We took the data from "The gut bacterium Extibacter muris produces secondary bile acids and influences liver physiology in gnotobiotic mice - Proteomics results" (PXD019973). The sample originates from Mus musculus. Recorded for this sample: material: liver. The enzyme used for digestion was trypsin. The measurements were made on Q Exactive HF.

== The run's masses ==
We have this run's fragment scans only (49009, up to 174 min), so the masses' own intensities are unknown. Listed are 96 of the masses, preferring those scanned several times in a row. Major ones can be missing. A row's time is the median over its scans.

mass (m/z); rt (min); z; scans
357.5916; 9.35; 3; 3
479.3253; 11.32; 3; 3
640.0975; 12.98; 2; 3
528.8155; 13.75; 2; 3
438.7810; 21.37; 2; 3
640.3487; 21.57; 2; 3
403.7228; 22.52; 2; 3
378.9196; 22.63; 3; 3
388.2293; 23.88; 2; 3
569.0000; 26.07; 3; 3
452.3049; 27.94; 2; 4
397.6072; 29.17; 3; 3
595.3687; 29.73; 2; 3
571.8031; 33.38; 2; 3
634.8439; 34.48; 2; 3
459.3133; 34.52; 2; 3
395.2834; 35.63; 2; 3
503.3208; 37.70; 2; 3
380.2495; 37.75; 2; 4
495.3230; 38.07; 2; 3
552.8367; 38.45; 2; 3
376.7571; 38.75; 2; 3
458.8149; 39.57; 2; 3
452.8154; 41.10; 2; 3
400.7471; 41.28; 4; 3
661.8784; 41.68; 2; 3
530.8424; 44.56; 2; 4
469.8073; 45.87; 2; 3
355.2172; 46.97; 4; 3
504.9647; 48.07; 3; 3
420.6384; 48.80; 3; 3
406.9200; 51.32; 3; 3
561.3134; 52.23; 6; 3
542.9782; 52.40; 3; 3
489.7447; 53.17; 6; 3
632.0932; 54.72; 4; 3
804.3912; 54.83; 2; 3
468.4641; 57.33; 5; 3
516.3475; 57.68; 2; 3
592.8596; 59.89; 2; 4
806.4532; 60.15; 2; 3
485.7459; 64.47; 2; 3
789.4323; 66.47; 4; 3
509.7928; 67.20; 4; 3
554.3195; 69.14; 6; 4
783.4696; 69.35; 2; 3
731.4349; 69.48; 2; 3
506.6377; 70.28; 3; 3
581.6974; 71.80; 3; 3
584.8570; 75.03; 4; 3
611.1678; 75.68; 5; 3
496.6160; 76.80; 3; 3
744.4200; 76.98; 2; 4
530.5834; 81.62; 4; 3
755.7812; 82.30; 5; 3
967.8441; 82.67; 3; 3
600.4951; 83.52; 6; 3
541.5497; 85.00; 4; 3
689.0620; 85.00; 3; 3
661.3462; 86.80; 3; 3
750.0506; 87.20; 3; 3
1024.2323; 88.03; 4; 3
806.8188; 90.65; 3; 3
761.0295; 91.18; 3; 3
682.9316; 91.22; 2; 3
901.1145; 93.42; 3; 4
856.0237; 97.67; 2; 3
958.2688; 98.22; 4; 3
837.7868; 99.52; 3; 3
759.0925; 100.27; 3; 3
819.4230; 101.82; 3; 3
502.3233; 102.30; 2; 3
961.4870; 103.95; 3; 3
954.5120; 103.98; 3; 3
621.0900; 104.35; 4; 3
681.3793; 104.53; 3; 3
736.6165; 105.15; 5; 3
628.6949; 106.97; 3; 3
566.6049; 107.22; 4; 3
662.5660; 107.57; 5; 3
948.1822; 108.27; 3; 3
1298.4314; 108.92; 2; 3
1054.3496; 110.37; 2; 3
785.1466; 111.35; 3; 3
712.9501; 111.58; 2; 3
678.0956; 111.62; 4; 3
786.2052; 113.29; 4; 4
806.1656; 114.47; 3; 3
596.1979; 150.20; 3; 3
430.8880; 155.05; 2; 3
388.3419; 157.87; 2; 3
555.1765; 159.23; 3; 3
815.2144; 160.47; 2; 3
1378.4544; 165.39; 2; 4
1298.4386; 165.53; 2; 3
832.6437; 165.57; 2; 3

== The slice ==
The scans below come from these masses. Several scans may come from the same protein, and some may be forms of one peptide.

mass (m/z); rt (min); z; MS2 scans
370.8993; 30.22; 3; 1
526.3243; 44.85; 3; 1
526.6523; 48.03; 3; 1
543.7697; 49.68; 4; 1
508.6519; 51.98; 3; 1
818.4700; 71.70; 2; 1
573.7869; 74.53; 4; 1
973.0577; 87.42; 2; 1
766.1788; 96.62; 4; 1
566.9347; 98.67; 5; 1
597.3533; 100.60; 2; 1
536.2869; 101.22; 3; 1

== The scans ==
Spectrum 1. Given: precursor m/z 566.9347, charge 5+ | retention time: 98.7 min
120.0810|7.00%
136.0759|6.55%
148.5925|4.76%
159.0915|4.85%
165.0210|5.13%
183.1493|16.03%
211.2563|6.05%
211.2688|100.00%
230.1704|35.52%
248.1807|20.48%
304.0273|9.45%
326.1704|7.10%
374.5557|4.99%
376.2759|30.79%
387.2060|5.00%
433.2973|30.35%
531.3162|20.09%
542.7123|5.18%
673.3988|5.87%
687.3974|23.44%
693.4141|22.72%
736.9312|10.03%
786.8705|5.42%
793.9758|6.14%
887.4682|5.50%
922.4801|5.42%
Best candidate: (tmt)-MGLINK(tmt)EEVLLPLDNPYGK(tmt)
ID confidence: 90%
Other possibilities: n/a
From: Uricase (Uox, P25688)
Peak identities: 136.0759 [Y immonium], 230.1704 [tag ion], 326.1704 [internal PLD], 376.2759 [y1], 433.2973 [y2], 531.3162 [b3], 687.3974 [b8^2], 693.4141 [y4], 736.9312 [b9^2], 922.4801 [y6]

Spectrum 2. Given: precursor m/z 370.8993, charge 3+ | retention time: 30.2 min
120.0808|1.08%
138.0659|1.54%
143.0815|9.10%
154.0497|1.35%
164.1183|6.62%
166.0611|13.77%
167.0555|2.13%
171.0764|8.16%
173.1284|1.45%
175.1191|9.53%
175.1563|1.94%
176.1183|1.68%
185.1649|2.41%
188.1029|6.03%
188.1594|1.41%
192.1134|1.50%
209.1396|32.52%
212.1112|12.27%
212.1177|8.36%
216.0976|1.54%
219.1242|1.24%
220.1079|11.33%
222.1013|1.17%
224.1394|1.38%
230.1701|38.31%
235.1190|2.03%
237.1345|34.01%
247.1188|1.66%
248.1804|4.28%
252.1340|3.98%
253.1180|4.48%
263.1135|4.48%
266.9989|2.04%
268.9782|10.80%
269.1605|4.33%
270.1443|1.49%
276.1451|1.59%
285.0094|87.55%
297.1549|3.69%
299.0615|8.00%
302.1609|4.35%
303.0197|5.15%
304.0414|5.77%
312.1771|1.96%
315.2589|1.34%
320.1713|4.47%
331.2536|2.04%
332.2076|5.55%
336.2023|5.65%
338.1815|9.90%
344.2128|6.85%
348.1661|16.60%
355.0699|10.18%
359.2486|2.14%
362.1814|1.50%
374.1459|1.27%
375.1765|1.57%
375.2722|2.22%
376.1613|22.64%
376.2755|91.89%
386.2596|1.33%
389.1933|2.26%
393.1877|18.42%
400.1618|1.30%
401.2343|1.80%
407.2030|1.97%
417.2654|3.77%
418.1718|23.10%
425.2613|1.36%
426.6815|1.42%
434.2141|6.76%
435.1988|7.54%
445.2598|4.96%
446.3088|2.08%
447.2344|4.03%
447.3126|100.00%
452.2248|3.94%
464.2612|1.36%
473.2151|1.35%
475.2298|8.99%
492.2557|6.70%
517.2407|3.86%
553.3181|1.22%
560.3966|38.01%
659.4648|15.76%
Best candidate: NTVHVLAK(tmt)
ID confidence: 98%
Other possibilities: n/a
From: Uricase (Uox, P25688)
Peak identities: 188.1029 [a2], 216.0976 [b2], 230.1701 [tag ion], 297.1549 [b3-H2O], 320.1713 [internal TVH-H2O], 336.2023 [internal VHV], 338.1815 [internal TVH], 359.2486 [y1-NH3], 376.2755 [y1], 434.2141 [b4-H2O], 435.1988 [b4-NH3], 447.3126 [y2], 452.2248 [b4], 560.3966 [y3], 659.4648 [y4]

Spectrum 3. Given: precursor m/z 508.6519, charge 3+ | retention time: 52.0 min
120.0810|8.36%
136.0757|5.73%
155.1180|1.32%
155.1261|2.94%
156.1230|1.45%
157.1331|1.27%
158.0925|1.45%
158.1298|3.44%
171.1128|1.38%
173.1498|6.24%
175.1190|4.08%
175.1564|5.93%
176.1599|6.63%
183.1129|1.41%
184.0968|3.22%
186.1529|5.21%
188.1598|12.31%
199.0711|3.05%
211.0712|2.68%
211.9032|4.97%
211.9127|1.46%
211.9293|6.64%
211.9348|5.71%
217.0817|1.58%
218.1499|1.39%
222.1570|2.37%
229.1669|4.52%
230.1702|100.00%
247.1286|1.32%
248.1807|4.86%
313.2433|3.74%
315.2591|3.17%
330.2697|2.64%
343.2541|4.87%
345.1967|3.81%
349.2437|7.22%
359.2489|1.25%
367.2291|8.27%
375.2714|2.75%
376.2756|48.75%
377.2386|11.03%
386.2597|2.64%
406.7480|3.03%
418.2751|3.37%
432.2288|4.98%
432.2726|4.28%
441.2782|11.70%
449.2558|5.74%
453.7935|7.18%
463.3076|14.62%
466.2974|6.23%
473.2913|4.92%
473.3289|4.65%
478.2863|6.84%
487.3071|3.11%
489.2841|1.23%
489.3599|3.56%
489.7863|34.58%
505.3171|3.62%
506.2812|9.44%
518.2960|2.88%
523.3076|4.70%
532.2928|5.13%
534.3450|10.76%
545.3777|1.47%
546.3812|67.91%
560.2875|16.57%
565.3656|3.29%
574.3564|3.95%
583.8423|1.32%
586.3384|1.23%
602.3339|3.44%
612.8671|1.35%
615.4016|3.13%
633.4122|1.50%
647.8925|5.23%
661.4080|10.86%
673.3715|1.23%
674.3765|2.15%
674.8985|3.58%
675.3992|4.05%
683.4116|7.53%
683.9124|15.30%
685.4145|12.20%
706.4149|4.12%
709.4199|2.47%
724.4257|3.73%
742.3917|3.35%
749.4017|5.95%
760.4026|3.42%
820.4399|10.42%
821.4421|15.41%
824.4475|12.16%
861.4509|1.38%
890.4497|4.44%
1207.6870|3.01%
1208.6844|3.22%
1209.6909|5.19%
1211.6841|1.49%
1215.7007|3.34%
Best candidate: (tmt)-FEK(tmt)N(deam)GIK(tmt)
ID confidence: 99%
Other possibilities: n/a
From: Uricase (Uox, P25688)
Peak identities: 120.0810 [F immonium], 230.1702 [tag ion], 349.2437 [a1], 359.2489 [y1-NH3], 376.2756 [y1], 377.2386 [b1], 432.2726 [b3^2], 478.2863 [a2], 489.3599 [y2], 489.7863 [b4^2], 506.2812 [b2], 518.2960 [b5^2], 546.3812 [y3], 574.3564 [y6^2], 602.3339 [internal EK(tmt)N(deam)], 661.4080 [y4]

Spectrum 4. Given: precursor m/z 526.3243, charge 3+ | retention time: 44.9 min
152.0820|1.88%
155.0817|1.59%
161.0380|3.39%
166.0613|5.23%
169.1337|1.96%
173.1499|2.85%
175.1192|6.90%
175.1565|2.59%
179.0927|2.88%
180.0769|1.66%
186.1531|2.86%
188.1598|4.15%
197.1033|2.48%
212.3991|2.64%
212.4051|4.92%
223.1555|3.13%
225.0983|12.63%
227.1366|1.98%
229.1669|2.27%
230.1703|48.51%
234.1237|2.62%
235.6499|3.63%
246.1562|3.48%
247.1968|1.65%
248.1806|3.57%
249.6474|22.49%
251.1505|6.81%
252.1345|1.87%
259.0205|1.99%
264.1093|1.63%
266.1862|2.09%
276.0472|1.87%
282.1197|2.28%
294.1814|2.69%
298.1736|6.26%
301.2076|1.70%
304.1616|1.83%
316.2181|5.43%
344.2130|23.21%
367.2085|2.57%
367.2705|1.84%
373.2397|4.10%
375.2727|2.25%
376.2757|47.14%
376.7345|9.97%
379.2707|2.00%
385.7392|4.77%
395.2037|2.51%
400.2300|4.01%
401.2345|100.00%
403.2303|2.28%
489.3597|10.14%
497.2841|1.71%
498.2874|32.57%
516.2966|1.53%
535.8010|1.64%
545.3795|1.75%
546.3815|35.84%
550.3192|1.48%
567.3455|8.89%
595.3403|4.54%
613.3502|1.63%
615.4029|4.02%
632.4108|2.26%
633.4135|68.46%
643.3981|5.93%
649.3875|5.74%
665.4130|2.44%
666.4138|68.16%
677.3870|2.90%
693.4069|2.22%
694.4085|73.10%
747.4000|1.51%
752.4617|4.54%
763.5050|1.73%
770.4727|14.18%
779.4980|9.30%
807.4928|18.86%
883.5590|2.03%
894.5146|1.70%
Best candidate: (tmt)-NGPPVIHSGIK(tmt)
ID confidence: 99%
Other possibilities: n/a
From: Uricase (Uox, P25688)
Peak identities: 155.0817 [internal GP], 197.1033 [internal HS-CO], 223.1555 [internal IH-CO], 225.0983 [internal HS], 230.1703 [tag ion], 251.1505 [internal IH], 252.1345 [internal GPP], 264.1093 [internal HSG-H2O], 282.1197 [internal HSG], 294.1814 [internal PPV], 316.2181 [a1], 344.2130 [b1], 373.2397 [a2], 376.2757 [y1], 376.7345 [y5-H2O^2], 385.7392 [y5^2], 395.2037 [internal IHSG], 401.2345 [b2], 489.3597 [y2], 498.2874 [b3], 516.2966 [b8^2], 535.8010 [b9-H2O^2], 546.3815 [y3], 567.3455 [a4], 595.3403 [b4], 615.4029 [y4-H2O], 633.4135 [y4], 666.4138 [a5], 677.3870 [b5-NH3], 694.4085 [b5], 752.4617 [y5-H2O], 770.4727 [y5], 779.4980 [a6], 807.4928 [b6], 883.5590 [y6]

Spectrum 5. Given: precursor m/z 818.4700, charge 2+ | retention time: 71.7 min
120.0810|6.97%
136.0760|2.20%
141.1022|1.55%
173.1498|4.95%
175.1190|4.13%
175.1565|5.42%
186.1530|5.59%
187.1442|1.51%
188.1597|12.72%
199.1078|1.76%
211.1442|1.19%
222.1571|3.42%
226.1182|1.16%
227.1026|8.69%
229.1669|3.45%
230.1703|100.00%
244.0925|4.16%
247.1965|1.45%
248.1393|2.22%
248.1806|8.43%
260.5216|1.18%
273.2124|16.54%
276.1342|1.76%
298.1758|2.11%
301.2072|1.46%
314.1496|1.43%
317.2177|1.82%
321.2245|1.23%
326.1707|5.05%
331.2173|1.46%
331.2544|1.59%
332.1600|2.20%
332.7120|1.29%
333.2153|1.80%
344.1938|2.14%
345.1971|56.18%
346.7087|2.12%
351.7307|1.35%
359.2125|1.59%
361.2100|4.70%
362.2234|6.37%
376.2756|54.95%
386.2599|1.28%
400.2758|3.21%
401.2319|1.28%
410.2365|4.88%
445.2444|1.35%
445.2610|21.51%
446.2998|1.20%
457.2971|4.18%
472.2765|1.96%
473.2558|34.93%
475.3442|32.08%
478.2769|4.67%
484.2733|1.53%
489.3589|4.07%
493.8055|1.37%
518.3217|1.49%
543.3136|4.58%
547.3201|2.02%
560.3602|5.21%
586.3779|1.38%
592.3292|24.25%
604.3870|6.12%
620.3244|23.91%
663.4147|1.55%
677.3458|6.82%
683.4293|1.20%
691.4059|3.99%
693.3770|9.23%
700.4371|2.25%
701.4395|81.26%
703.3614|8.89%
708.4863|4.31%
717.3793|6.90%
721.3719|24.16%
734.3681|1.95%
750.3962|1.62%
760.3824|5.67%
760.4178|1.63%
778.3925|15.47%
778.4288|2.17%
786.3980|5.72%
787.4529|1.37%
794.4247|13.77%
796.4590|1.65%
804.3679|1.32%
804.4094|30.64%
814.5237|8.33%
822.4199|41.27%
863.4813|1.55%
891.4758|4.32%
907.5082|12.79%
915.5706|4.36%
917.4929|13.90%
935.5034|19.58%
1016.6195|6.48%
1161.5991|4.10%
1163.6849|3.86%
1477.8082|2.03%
Best candidate: (tmt)-DQFTTLPEVK(tmt)
ID confidence: 99%
Other possibilities: n/a
From: Uricase (Uox, P25688)
Peak identities: 120.0810 [F immonium], 199.1078 [internal PE-CO], 211.1442 [internal LP], 227.1026 [internal PE], 230.1703 [tag ion], 248.1393 [internal QF-CO], 276.1342 [internal QF], 326.1707 [internal PEV], 345.1971 [b1], 376.2756 [y1], 445.2610 [a2], 473.2558 [b2], 475.3442 [y2], 586.3779 [y3-H2O], 592.3292 [a3], 604.3870 [y3], 620.3244 [b3], 683.4293 [y4-H2O], 693.3770 [a4], 701.4395 [y4], 703.3614 [b4-H2O], 721.3719 [b4], 794.4247 [a5], 804.4094 [b5-H2O], 814.5237 [y5], 822.4199 [b5], 907.5082 [a6], 915.5706 [y6], 917.4929 [b6-H2O], 935.5034 [b6], 1016.6195 [y7], 1161.5991 [b8], 1163.6849 [y8]

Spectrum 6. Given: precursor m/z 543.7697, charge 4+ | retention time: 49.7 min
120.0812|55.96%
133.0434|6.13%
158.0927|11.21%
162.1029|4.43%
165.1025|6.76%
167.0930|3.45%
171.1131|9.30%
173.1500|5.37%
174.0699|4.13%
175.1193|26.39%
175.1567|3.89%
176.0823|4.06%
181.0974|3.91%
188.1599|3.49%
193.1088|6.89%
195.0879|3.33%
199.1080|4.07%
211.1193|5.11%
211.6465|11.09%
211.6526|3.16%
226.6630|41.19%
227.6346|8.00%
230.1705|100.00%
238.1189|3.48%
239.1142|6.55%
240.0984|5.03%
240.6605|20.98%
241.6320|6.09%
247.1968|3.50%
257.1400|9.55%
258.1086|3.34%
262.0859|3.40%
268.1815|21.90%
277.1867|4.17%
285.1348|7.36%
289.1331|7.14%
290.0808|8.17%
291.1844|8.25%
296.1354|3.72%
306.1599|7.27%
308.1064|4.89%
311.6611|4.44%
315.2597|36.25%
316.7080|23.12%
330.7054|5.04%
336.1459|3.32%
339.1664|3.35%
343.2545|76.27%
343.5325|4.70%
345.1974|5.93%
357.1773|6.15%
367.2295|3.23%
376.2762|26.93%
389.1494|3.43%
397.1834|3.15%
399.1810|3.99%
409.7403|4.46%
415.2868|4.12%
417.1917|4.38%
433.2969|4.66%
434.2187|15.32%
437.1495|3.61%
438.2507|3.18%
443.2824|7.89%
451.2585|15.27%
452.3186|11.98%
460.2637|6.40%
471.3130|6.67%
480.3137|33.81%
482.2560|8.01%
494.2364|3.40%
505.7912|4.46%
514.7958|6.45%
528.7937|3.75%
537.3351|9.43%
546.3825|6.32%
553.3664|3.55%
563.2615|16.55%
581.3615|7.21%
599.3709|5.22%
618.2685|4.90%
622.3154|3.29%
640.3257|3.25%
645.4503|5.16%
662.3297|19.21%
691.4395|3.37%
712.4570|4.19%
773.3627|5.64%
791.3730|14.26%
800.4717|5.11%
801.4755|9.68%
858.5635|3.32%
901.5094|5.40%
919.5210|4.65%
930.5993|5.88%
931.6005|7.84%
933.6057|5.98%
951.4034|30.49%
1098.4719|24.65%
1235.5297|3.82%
Best candidate: (tmt)-IHTPTGTHFC(cam)EVEQMR
ID confidence: 99%
Other possibilities: n/a
From: Uricase (Uox, P25688)
Peak identities: 120.0812 [F immonium], 133.0434 [C(cam) immonium], 158.0927 [y1-NH3], 171.1131 [internal TP-CO], 175.1193 [y1], 181.0974 [internal TP-H2O], 199.1080 [internal TP], 211.1193 [internal HT-CO], 230.1705 [tag ion], 239.1142 [internal HT], 240.0984 [internal EQ-H2O], 240.6605 [b2^2], 257.1400 [internal HF-CO], 258.1086 [internal EQ], 262.0859 [internal C(cam)E-CO], 285.1348 [internal HF], 289.1331 [y2-NH3], 290.0808 [internal C(cam)E], 291.1844 [b3^2], 296.1354 [internal GTH], 306.1599 [y2], 308.1064 [internal FC(cam)], 315.2597 [a1], 330.7054 [b4-H2O^2], 339.1664 [internal VEQ-H2O], 343.2545 [b1], 357.1773 [internal VEQ], 389.1494 [internal C(cam)EV], 397.1834 [internal TGTH], 409.7403 [b6-H2O^2], 417.1917 [y3-NH3], 434.2187 [y3], 437.1495 [internal FC(cam)E], 452.3186 [a2], 460.2637 [b7-H2O^2], 480.3137 [b2], 494.2364 [internal PTGTH], 528.7937 [b8-H2O^2], 553.3664 [a3], 563.2615 [y4], 581.3615 [b3], 618.2685 [y9^2], 662.3297 [y5], 773.3627 [y6-H2O], 791.3730 [y6], 919.5210 [b7-H2O], 951.4034 [y7], 1098.4719 [y8], 1235.5297 [y9]

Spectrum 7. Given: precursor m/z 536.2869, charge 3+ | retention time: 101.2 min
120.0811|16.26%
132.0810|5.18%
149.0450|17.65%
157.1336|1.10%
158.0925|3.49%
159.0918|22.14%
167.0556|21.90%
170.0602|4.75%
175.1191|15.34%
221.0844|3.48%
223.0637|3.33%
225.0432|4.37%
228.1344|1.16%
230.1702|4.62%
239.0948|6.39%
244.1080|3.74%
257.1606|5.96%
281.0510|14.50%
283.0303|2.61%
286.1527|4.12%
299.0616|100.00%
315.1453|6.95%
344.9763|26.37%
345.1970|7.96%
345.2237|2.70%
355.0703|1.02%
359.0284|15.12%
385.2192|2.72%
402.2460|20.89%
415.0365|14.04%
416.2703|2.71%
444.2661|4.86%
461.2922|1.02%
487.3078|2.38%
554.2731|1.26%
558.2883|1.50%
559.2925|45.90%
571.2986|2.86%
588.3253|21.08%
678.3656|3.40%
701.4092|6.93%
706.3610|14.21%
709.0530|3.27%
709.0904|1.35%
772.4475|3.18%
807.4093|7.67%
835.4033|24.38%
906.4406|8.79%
Best candidate: (tmt)-DVDFEAIWGAVR
ID confidence: 99%
Other possibilities: n/a
From: Uricase (Uox, P25688)
Peak identities: 120.0811 [F immonium], 158.0925 [y1-NH3], 159.0918 [W immonium], 175.1191 [y1], 228.1344 [internal GAV], 230.1702 [tag ion], 244.1080 [internal WG], 257.1606 [y2-NH3], 286.1527 [y5-NH3^2], 315.1453 [internal WGA], 345.1970 [b1], 345.2237 [y3], 385.2192 [y4-NH3], 402.2460 [y4], 416.2703 [a2], 444.2661 [b2], 559.2925 [b3], 571.2986 [y5-NH3], 588.3253 [y5], 678.3656 [a4], 701.4092 [y6], 706.3610 [b4], 772.4475 [y7], 807.4093 [a5], 835.4033 [b5], 906.4406 [b6]

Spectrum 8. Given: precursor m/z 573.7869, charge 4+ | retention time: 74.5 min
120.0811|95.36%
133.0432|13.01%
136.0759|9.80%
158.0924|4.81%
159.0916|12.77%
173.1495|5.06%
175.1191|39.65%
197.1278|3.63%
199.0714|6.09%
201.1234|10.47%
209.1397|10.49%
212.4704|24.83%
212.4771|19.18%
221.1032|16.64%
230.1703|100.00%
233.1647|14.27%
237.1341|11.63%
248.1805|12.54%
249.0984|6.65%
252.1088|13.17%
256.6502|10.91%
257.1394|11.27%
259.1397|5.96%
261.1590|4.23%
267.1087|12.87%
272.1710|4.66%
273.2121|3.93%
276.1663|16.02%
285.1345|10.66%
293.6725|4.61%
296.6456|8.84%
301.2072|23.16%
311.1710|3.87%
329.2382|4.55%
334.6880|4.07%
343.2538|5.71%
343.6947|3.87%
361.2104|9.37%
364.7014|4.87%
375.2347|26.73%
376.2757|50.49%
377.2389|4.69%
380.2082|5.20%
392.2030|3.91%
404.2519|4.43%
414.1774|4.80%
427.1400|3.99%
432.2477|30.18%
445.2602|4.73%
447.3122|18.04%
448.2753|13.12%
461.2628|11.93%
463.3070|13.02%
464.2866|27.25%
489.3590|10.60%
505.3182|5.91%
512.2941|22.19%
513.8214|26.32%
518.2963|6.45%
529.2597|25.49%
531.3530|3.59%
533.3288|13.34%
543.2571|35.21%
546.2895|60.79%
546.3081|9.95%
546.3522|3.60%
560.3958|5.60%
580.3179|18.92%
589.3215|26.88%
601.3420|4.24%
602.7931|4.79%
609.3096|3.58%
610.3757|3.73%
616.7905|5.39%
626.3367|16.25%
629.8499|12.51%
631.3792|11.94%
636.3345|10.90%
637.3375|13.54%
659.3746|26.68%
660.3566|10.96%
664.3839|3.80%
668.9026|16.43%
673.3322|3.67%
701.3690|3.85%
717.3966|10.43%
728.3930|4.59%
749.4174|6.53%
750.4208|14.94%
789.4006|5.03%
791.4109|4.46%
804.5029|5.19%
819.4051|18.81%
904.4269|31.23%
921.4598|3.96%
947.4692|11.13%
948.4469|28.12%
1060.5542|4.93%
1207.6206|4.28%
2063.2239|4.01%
Best candidate: (tmt)-AMNIC(cam)EHFLSSFNHVTR
ID confidence: 99%
Other possibilities: n/a
From: Uricase (Uox, P25688)
Peak identities: 120.0811 [F immonium], 133.0432 [C(cam) immonium], 158.0924 [y1-NH3], 175.1191 [y1], 230.1703 [tag ion], 256.6502 [y4^2], 259.1397 [y2-NH3], 273.2121 [a1], 276.1663 [y2], 301.2072 [b1], 375.2347 [y3], 404.2519 [a2], 414.1774 [internal EHF], 427.1400 [internal C(cam)EH], 432.2477 [b2], 512.2941 [y4], 518.2963 [a3], 529.2597 [b3-NH3], 543.2571 [b7^2], 546.2895 [b3], 609.3096 [y5-NH3], 616.7905 [b8^2], 626.3367 [y5], 631.3792 [a4], 659.3746 [b4], 673.3322 [b9^2], 791.4109 [a5], 819.4051 [b5], 947.4692 [y8], 948.4469 [b6], 1060.5542 [y9], 1207.6206 [y10]

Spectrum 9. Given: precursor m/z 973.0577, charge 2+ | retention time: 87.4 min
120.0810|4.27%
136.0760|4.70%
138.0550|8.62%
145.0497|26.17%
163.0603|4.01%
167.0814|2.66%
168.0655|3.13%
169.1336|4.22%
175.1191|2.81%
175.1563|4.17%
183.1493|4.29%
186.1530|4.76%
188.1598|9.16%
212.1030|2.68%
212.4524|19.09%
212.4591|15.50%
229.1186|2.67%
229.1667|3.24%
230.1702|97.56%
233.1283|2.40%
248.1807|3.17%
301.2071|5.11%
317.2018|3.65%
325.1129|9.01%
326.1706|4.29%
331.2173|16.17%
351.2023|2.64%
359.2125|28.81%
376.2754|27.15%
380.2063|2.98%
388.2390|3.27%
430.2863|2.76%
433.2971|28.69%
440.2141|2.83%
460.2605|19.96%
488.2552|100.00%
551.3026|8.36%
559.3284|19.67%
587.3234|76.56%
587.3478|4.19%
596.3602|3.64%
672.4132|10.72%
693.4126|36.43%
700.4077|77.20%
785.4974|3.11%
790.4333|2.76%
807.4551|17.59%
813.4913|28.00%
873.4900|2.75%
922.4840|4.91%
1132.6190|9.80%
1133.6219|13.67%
Relative to scan 1, this peptide measures about 885.54 Da lighter. Recurring here: scan 1's y1, y2, y4 and y6.
Best candidate: (tmt)-EEVLLPLDNPYGK(tmt)
ID confidence: 99%
Other possibilities: n/a
From: Uricase (Uox, P25688)
Peak identities: 136.0760 [Y immonium], 212.1030 [internal NP], 229.1186 [internal EV], 230.1702 [tag ion], 326.1706 [internal PLD], 331.2173 [a1], 359.2125 [b1], 376.2754 [y1], 433.2971 [y2], 440.2141 [internal PLDN], 460.2605 [a2], 488.2552 [b2], 559.3284 [a3], 587.3234 [b3], 596.3602 [y3], 672.4132 [a4], 693.4126 [y4], 700.4077 [b4], 785.4974 [a5], 790.4333 [y5-NH3], 807.4551 [y5], 813.4913 [b5], 922.4840 [y6], 1132.6190 [y8], 1133.6219 [y8 13C]

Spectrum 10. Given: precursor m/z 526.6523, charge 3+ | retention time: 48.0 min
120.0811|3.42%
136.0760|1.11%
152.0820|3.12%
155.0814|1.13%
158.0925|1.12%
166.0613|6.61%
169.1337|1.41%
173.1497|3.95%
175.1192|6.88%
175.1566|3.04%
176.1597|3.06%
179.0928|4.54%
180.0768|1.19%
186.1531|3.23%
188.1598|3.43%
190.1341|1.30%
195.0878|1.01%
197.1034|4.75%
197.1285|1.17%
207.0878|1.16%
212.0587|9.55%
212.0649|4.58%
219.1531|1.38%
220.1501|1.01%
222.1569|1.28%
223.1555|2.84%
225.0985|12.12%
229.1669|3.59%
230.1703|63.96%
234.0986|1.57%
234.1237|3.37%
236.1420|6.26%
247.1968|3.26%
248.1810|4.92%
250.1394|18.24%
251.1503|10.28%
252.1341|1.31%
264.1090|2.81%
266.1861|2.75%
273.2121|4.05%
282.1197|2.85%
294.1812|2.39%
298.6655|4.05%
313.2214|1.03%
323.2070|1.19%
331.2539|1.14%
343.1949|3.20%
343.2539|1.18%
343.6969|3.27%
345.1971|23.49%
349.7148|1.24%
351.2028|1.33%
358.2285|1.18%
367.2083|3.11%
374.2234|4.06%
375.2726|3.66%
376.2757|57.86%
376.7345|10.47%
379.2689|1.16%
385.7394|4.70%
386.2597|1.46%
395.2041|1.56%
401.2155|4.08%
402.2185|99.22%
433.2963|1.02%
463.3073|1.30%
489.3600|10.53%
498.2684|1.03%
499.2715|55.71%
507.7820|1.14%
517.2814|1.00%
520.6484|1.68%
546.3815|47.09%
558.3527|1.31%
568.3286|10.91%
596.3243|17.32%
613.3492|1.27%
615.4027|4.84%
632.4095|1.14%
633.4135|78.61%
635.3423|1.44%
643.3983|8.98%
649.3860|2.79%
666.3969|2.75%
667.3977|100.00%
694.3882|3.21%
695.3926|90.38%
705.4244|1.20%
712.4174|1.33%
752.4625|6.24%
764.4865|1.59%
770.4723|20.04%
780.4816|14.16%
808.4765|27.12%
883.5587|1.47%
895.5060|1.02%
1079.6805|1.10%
Relative to scan 4, the neutral mass is about 0.98 Da heavier. Recurring here: that scan's y1, y2, y3, y4, y5, y5^2 and y6. Moved by the same mass: that scan's b1 to 345.1971, b2 to 402.2185, b3 to 499.2715, b4 to 596.3243, b5 to 695.3926.
Best candidate: (tmt)-N(deam)GPPVIHSGIK(tmt)
ID confidence: 99%
Other possibilities: n/a
From: Uricase (Uox, P25688)
Peak identities: 155.0814 [internal GP], 169.1337 [internal PV-CO], 197.1034 [internal HS-CO], 197.1285 [internal PV], 207.0878 [internal HS-H2O], 223.1555 [internal IH-CO], 225.0985 [internal HS], 230.1703 [tag ion], 251.1503 [internal IH], 252.1341 [internal GPP], 264.1090 [internal HSG-H2O], 282.1197 [internal HSG], 294.1812 [internal PPV], 345.1971 [b1], 351.2028 [internal GPPV], 374.2234 [a2], 376.2757 [y1], 376.7345 [y5-H2O^2], 385.7394 [y5^2], 395.2041 [internal IHSG], 402.2185 [b2], 489.3600 [y2], 499.2715 [b3], 507.7820 [b8-H2O^2], 520.6484 [prec-H2O^3], 546.3815 [y3], 568.3286 [a4], 596.3243 [b4], 615.4027 [y4-H2O], 633.4135 [y4], 667.3977 [a5], 695.3926 [b5], 752.4625 [y5-H2O], 770.4723 [y5], 780.4816 [a6], 808.4765 [b6], 883.5587 [y6], 1079.6805 [y8]

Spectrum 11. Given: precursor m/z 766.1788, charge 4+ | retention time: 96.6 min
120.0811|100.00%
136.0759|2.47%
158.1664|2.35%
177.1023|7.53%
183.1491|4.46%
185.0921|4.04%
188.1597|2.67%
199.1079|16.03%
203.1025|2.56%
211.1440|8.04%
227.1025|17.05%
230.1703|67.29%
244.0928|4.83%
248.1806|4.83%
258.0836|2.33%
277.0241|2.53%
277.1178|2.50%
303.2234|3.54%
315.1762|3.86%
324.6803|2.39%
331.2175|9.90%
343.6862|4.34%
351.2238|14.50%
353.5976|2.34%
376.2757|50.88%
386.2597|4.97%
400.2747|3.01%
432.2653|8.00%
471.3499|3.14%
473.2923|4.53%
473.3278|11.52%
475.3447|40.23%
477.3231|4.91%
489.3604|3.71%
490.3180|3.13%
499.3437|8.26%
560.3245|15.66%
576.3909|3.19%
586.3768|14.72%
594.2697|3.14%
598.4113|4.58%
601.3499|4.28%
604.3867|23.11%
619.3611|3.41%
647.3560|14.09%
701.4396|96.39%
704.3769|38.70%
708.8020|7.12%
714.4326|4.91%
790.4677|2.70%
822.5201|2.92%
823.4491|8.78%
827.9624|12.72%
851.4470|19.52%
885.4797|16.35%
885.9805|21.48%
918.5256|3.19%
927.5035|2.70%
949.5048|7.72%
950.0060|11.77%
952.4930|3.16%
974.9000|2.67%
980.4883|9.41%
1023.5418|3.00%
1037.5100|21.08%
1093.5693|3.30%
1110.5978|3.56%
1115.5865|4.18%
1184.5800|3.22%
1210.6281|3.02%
Best candidate: (tmt)-TTQSGFEGFLK(tmt)DQFTTLPEVK(tmt) picked at isotope +1
ID confidence: 99%
Other possibilities: n/a
From: Uricase (Uox, P25688)
Peak identities: 120.0811 [F immonium], 183.1491 [internal LP-CO], 185.0921 [internal TT-H2O], 199.1079 [internal PE-CO], 203.1025 [internal TT], 211.1440 [internal LP], 227.1025 [internal PE], 230.1703 [tag ion], 244.0928 [internal DQ], 277.1178 [internal FE], 303.2234 [a1], 331.2175 [b1], 351.2238 [y4^2], 376.2757 [y1], 432.2653 [b2], 471.3499 [internal LK(tmt)], 473.2923 [internal K(tmt)D], 475.3447 [y2], 560.3245 [b3], 586.3768 [y3-H2O], 601.3499 [internal K(tmt)DQ], 604.3867 [y3], 619.3611 [a4], 647.3560 [b4], 701.4396 [y4], 704.3769 [b5], 714.4326 [internal LK(tmt)DQ], 823.4491 [a6], 827.9624 [b11^2], 851.4470 [b6], 885.4797 [b12^2], 885.9805 [b12^2 13C], 949.5048 [b13^2], 950.0060 [b13^2 13C], 952.4930 [a7], 980.4883 [b7], 1037.5100 [b8], 1184.5800 [b9]

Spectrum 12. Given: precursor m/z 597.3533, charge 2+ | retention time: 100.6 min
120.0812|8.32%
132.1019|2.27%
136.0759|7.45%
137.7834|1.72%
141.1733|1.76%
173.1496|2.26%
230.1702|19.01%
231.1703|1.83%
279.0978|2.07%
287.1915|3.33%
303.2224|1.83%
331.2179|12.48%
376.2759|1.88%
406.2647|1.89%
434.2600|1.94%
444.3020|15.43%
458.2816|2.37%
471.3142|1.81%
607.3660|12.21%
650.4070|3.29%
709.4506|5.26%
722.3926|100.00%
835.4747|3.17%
Best candidate: (tmt)-TLYDIQVL
ID confidence: 99%
Other possibilities: n/a
From: Uricase (Uox, P25688)
Peak identities: 132.1019 [y1], 136.0759 [Y immonium], 230.1702 [tag ion], 231.1703 [y2], 279.0978 [internal YD], 303.2224 [a1], 331.2179 [b1], 444.3020 [b2], 607.3660 [b3], 722.3926 [b4], 835.4747 [b5]

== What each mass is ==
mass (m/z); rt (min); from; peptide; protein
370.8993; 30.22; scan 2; NTVHVLAK(tmt); Uox
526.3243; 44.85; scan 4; (tmt)-NGPPVIHSGIK(tmt); Uox
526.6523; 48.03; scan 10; (tmt)-N(deam)GPPVIHSGIK(tmt); Uox
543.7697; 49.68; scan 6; (tmt)-IHTPTGTHFC(cam)EVEQMR; Uox
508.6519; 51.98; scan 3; (tmt)-FEK(tmt)N(deam)GIK(tmt); Uox
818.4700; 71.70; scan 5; (tmt)-DQFTTLPEVK(tmt); Uox
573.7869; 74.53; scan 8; (tmt)-AMNIC(cam)EHFLSSFNHVTR; Uox
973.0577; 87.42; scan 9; (tmt)-EEVLLPLDNPYGK(tmt); Uox
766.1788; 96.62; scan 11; (tmt)-TTQSGFEGFLK(tmt)DQFTTLPEVK(tmt) picked at isotope +1; Uox
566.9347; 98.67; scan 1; (tmt)-MGLINK(tmt)EEVLLPLDNPYGK(tmt); Uox
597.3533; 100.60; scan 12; (tmt)-TLYDIQVL; Uox
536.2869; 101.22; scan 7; (tmt)-DVDFEAIWGAVR; Uox

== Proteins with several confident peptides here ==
- Scans 1, 2, 3, 4, 5, 6, 7, 8, 9, 10, 11 and 12: 11 peptides of Uricase (Uox, P25688). These scans cover residues 73-80, 91-107, 120-126, 132-158, 165-185, 203-214, 237-244 and 272-290 of its 303 residues.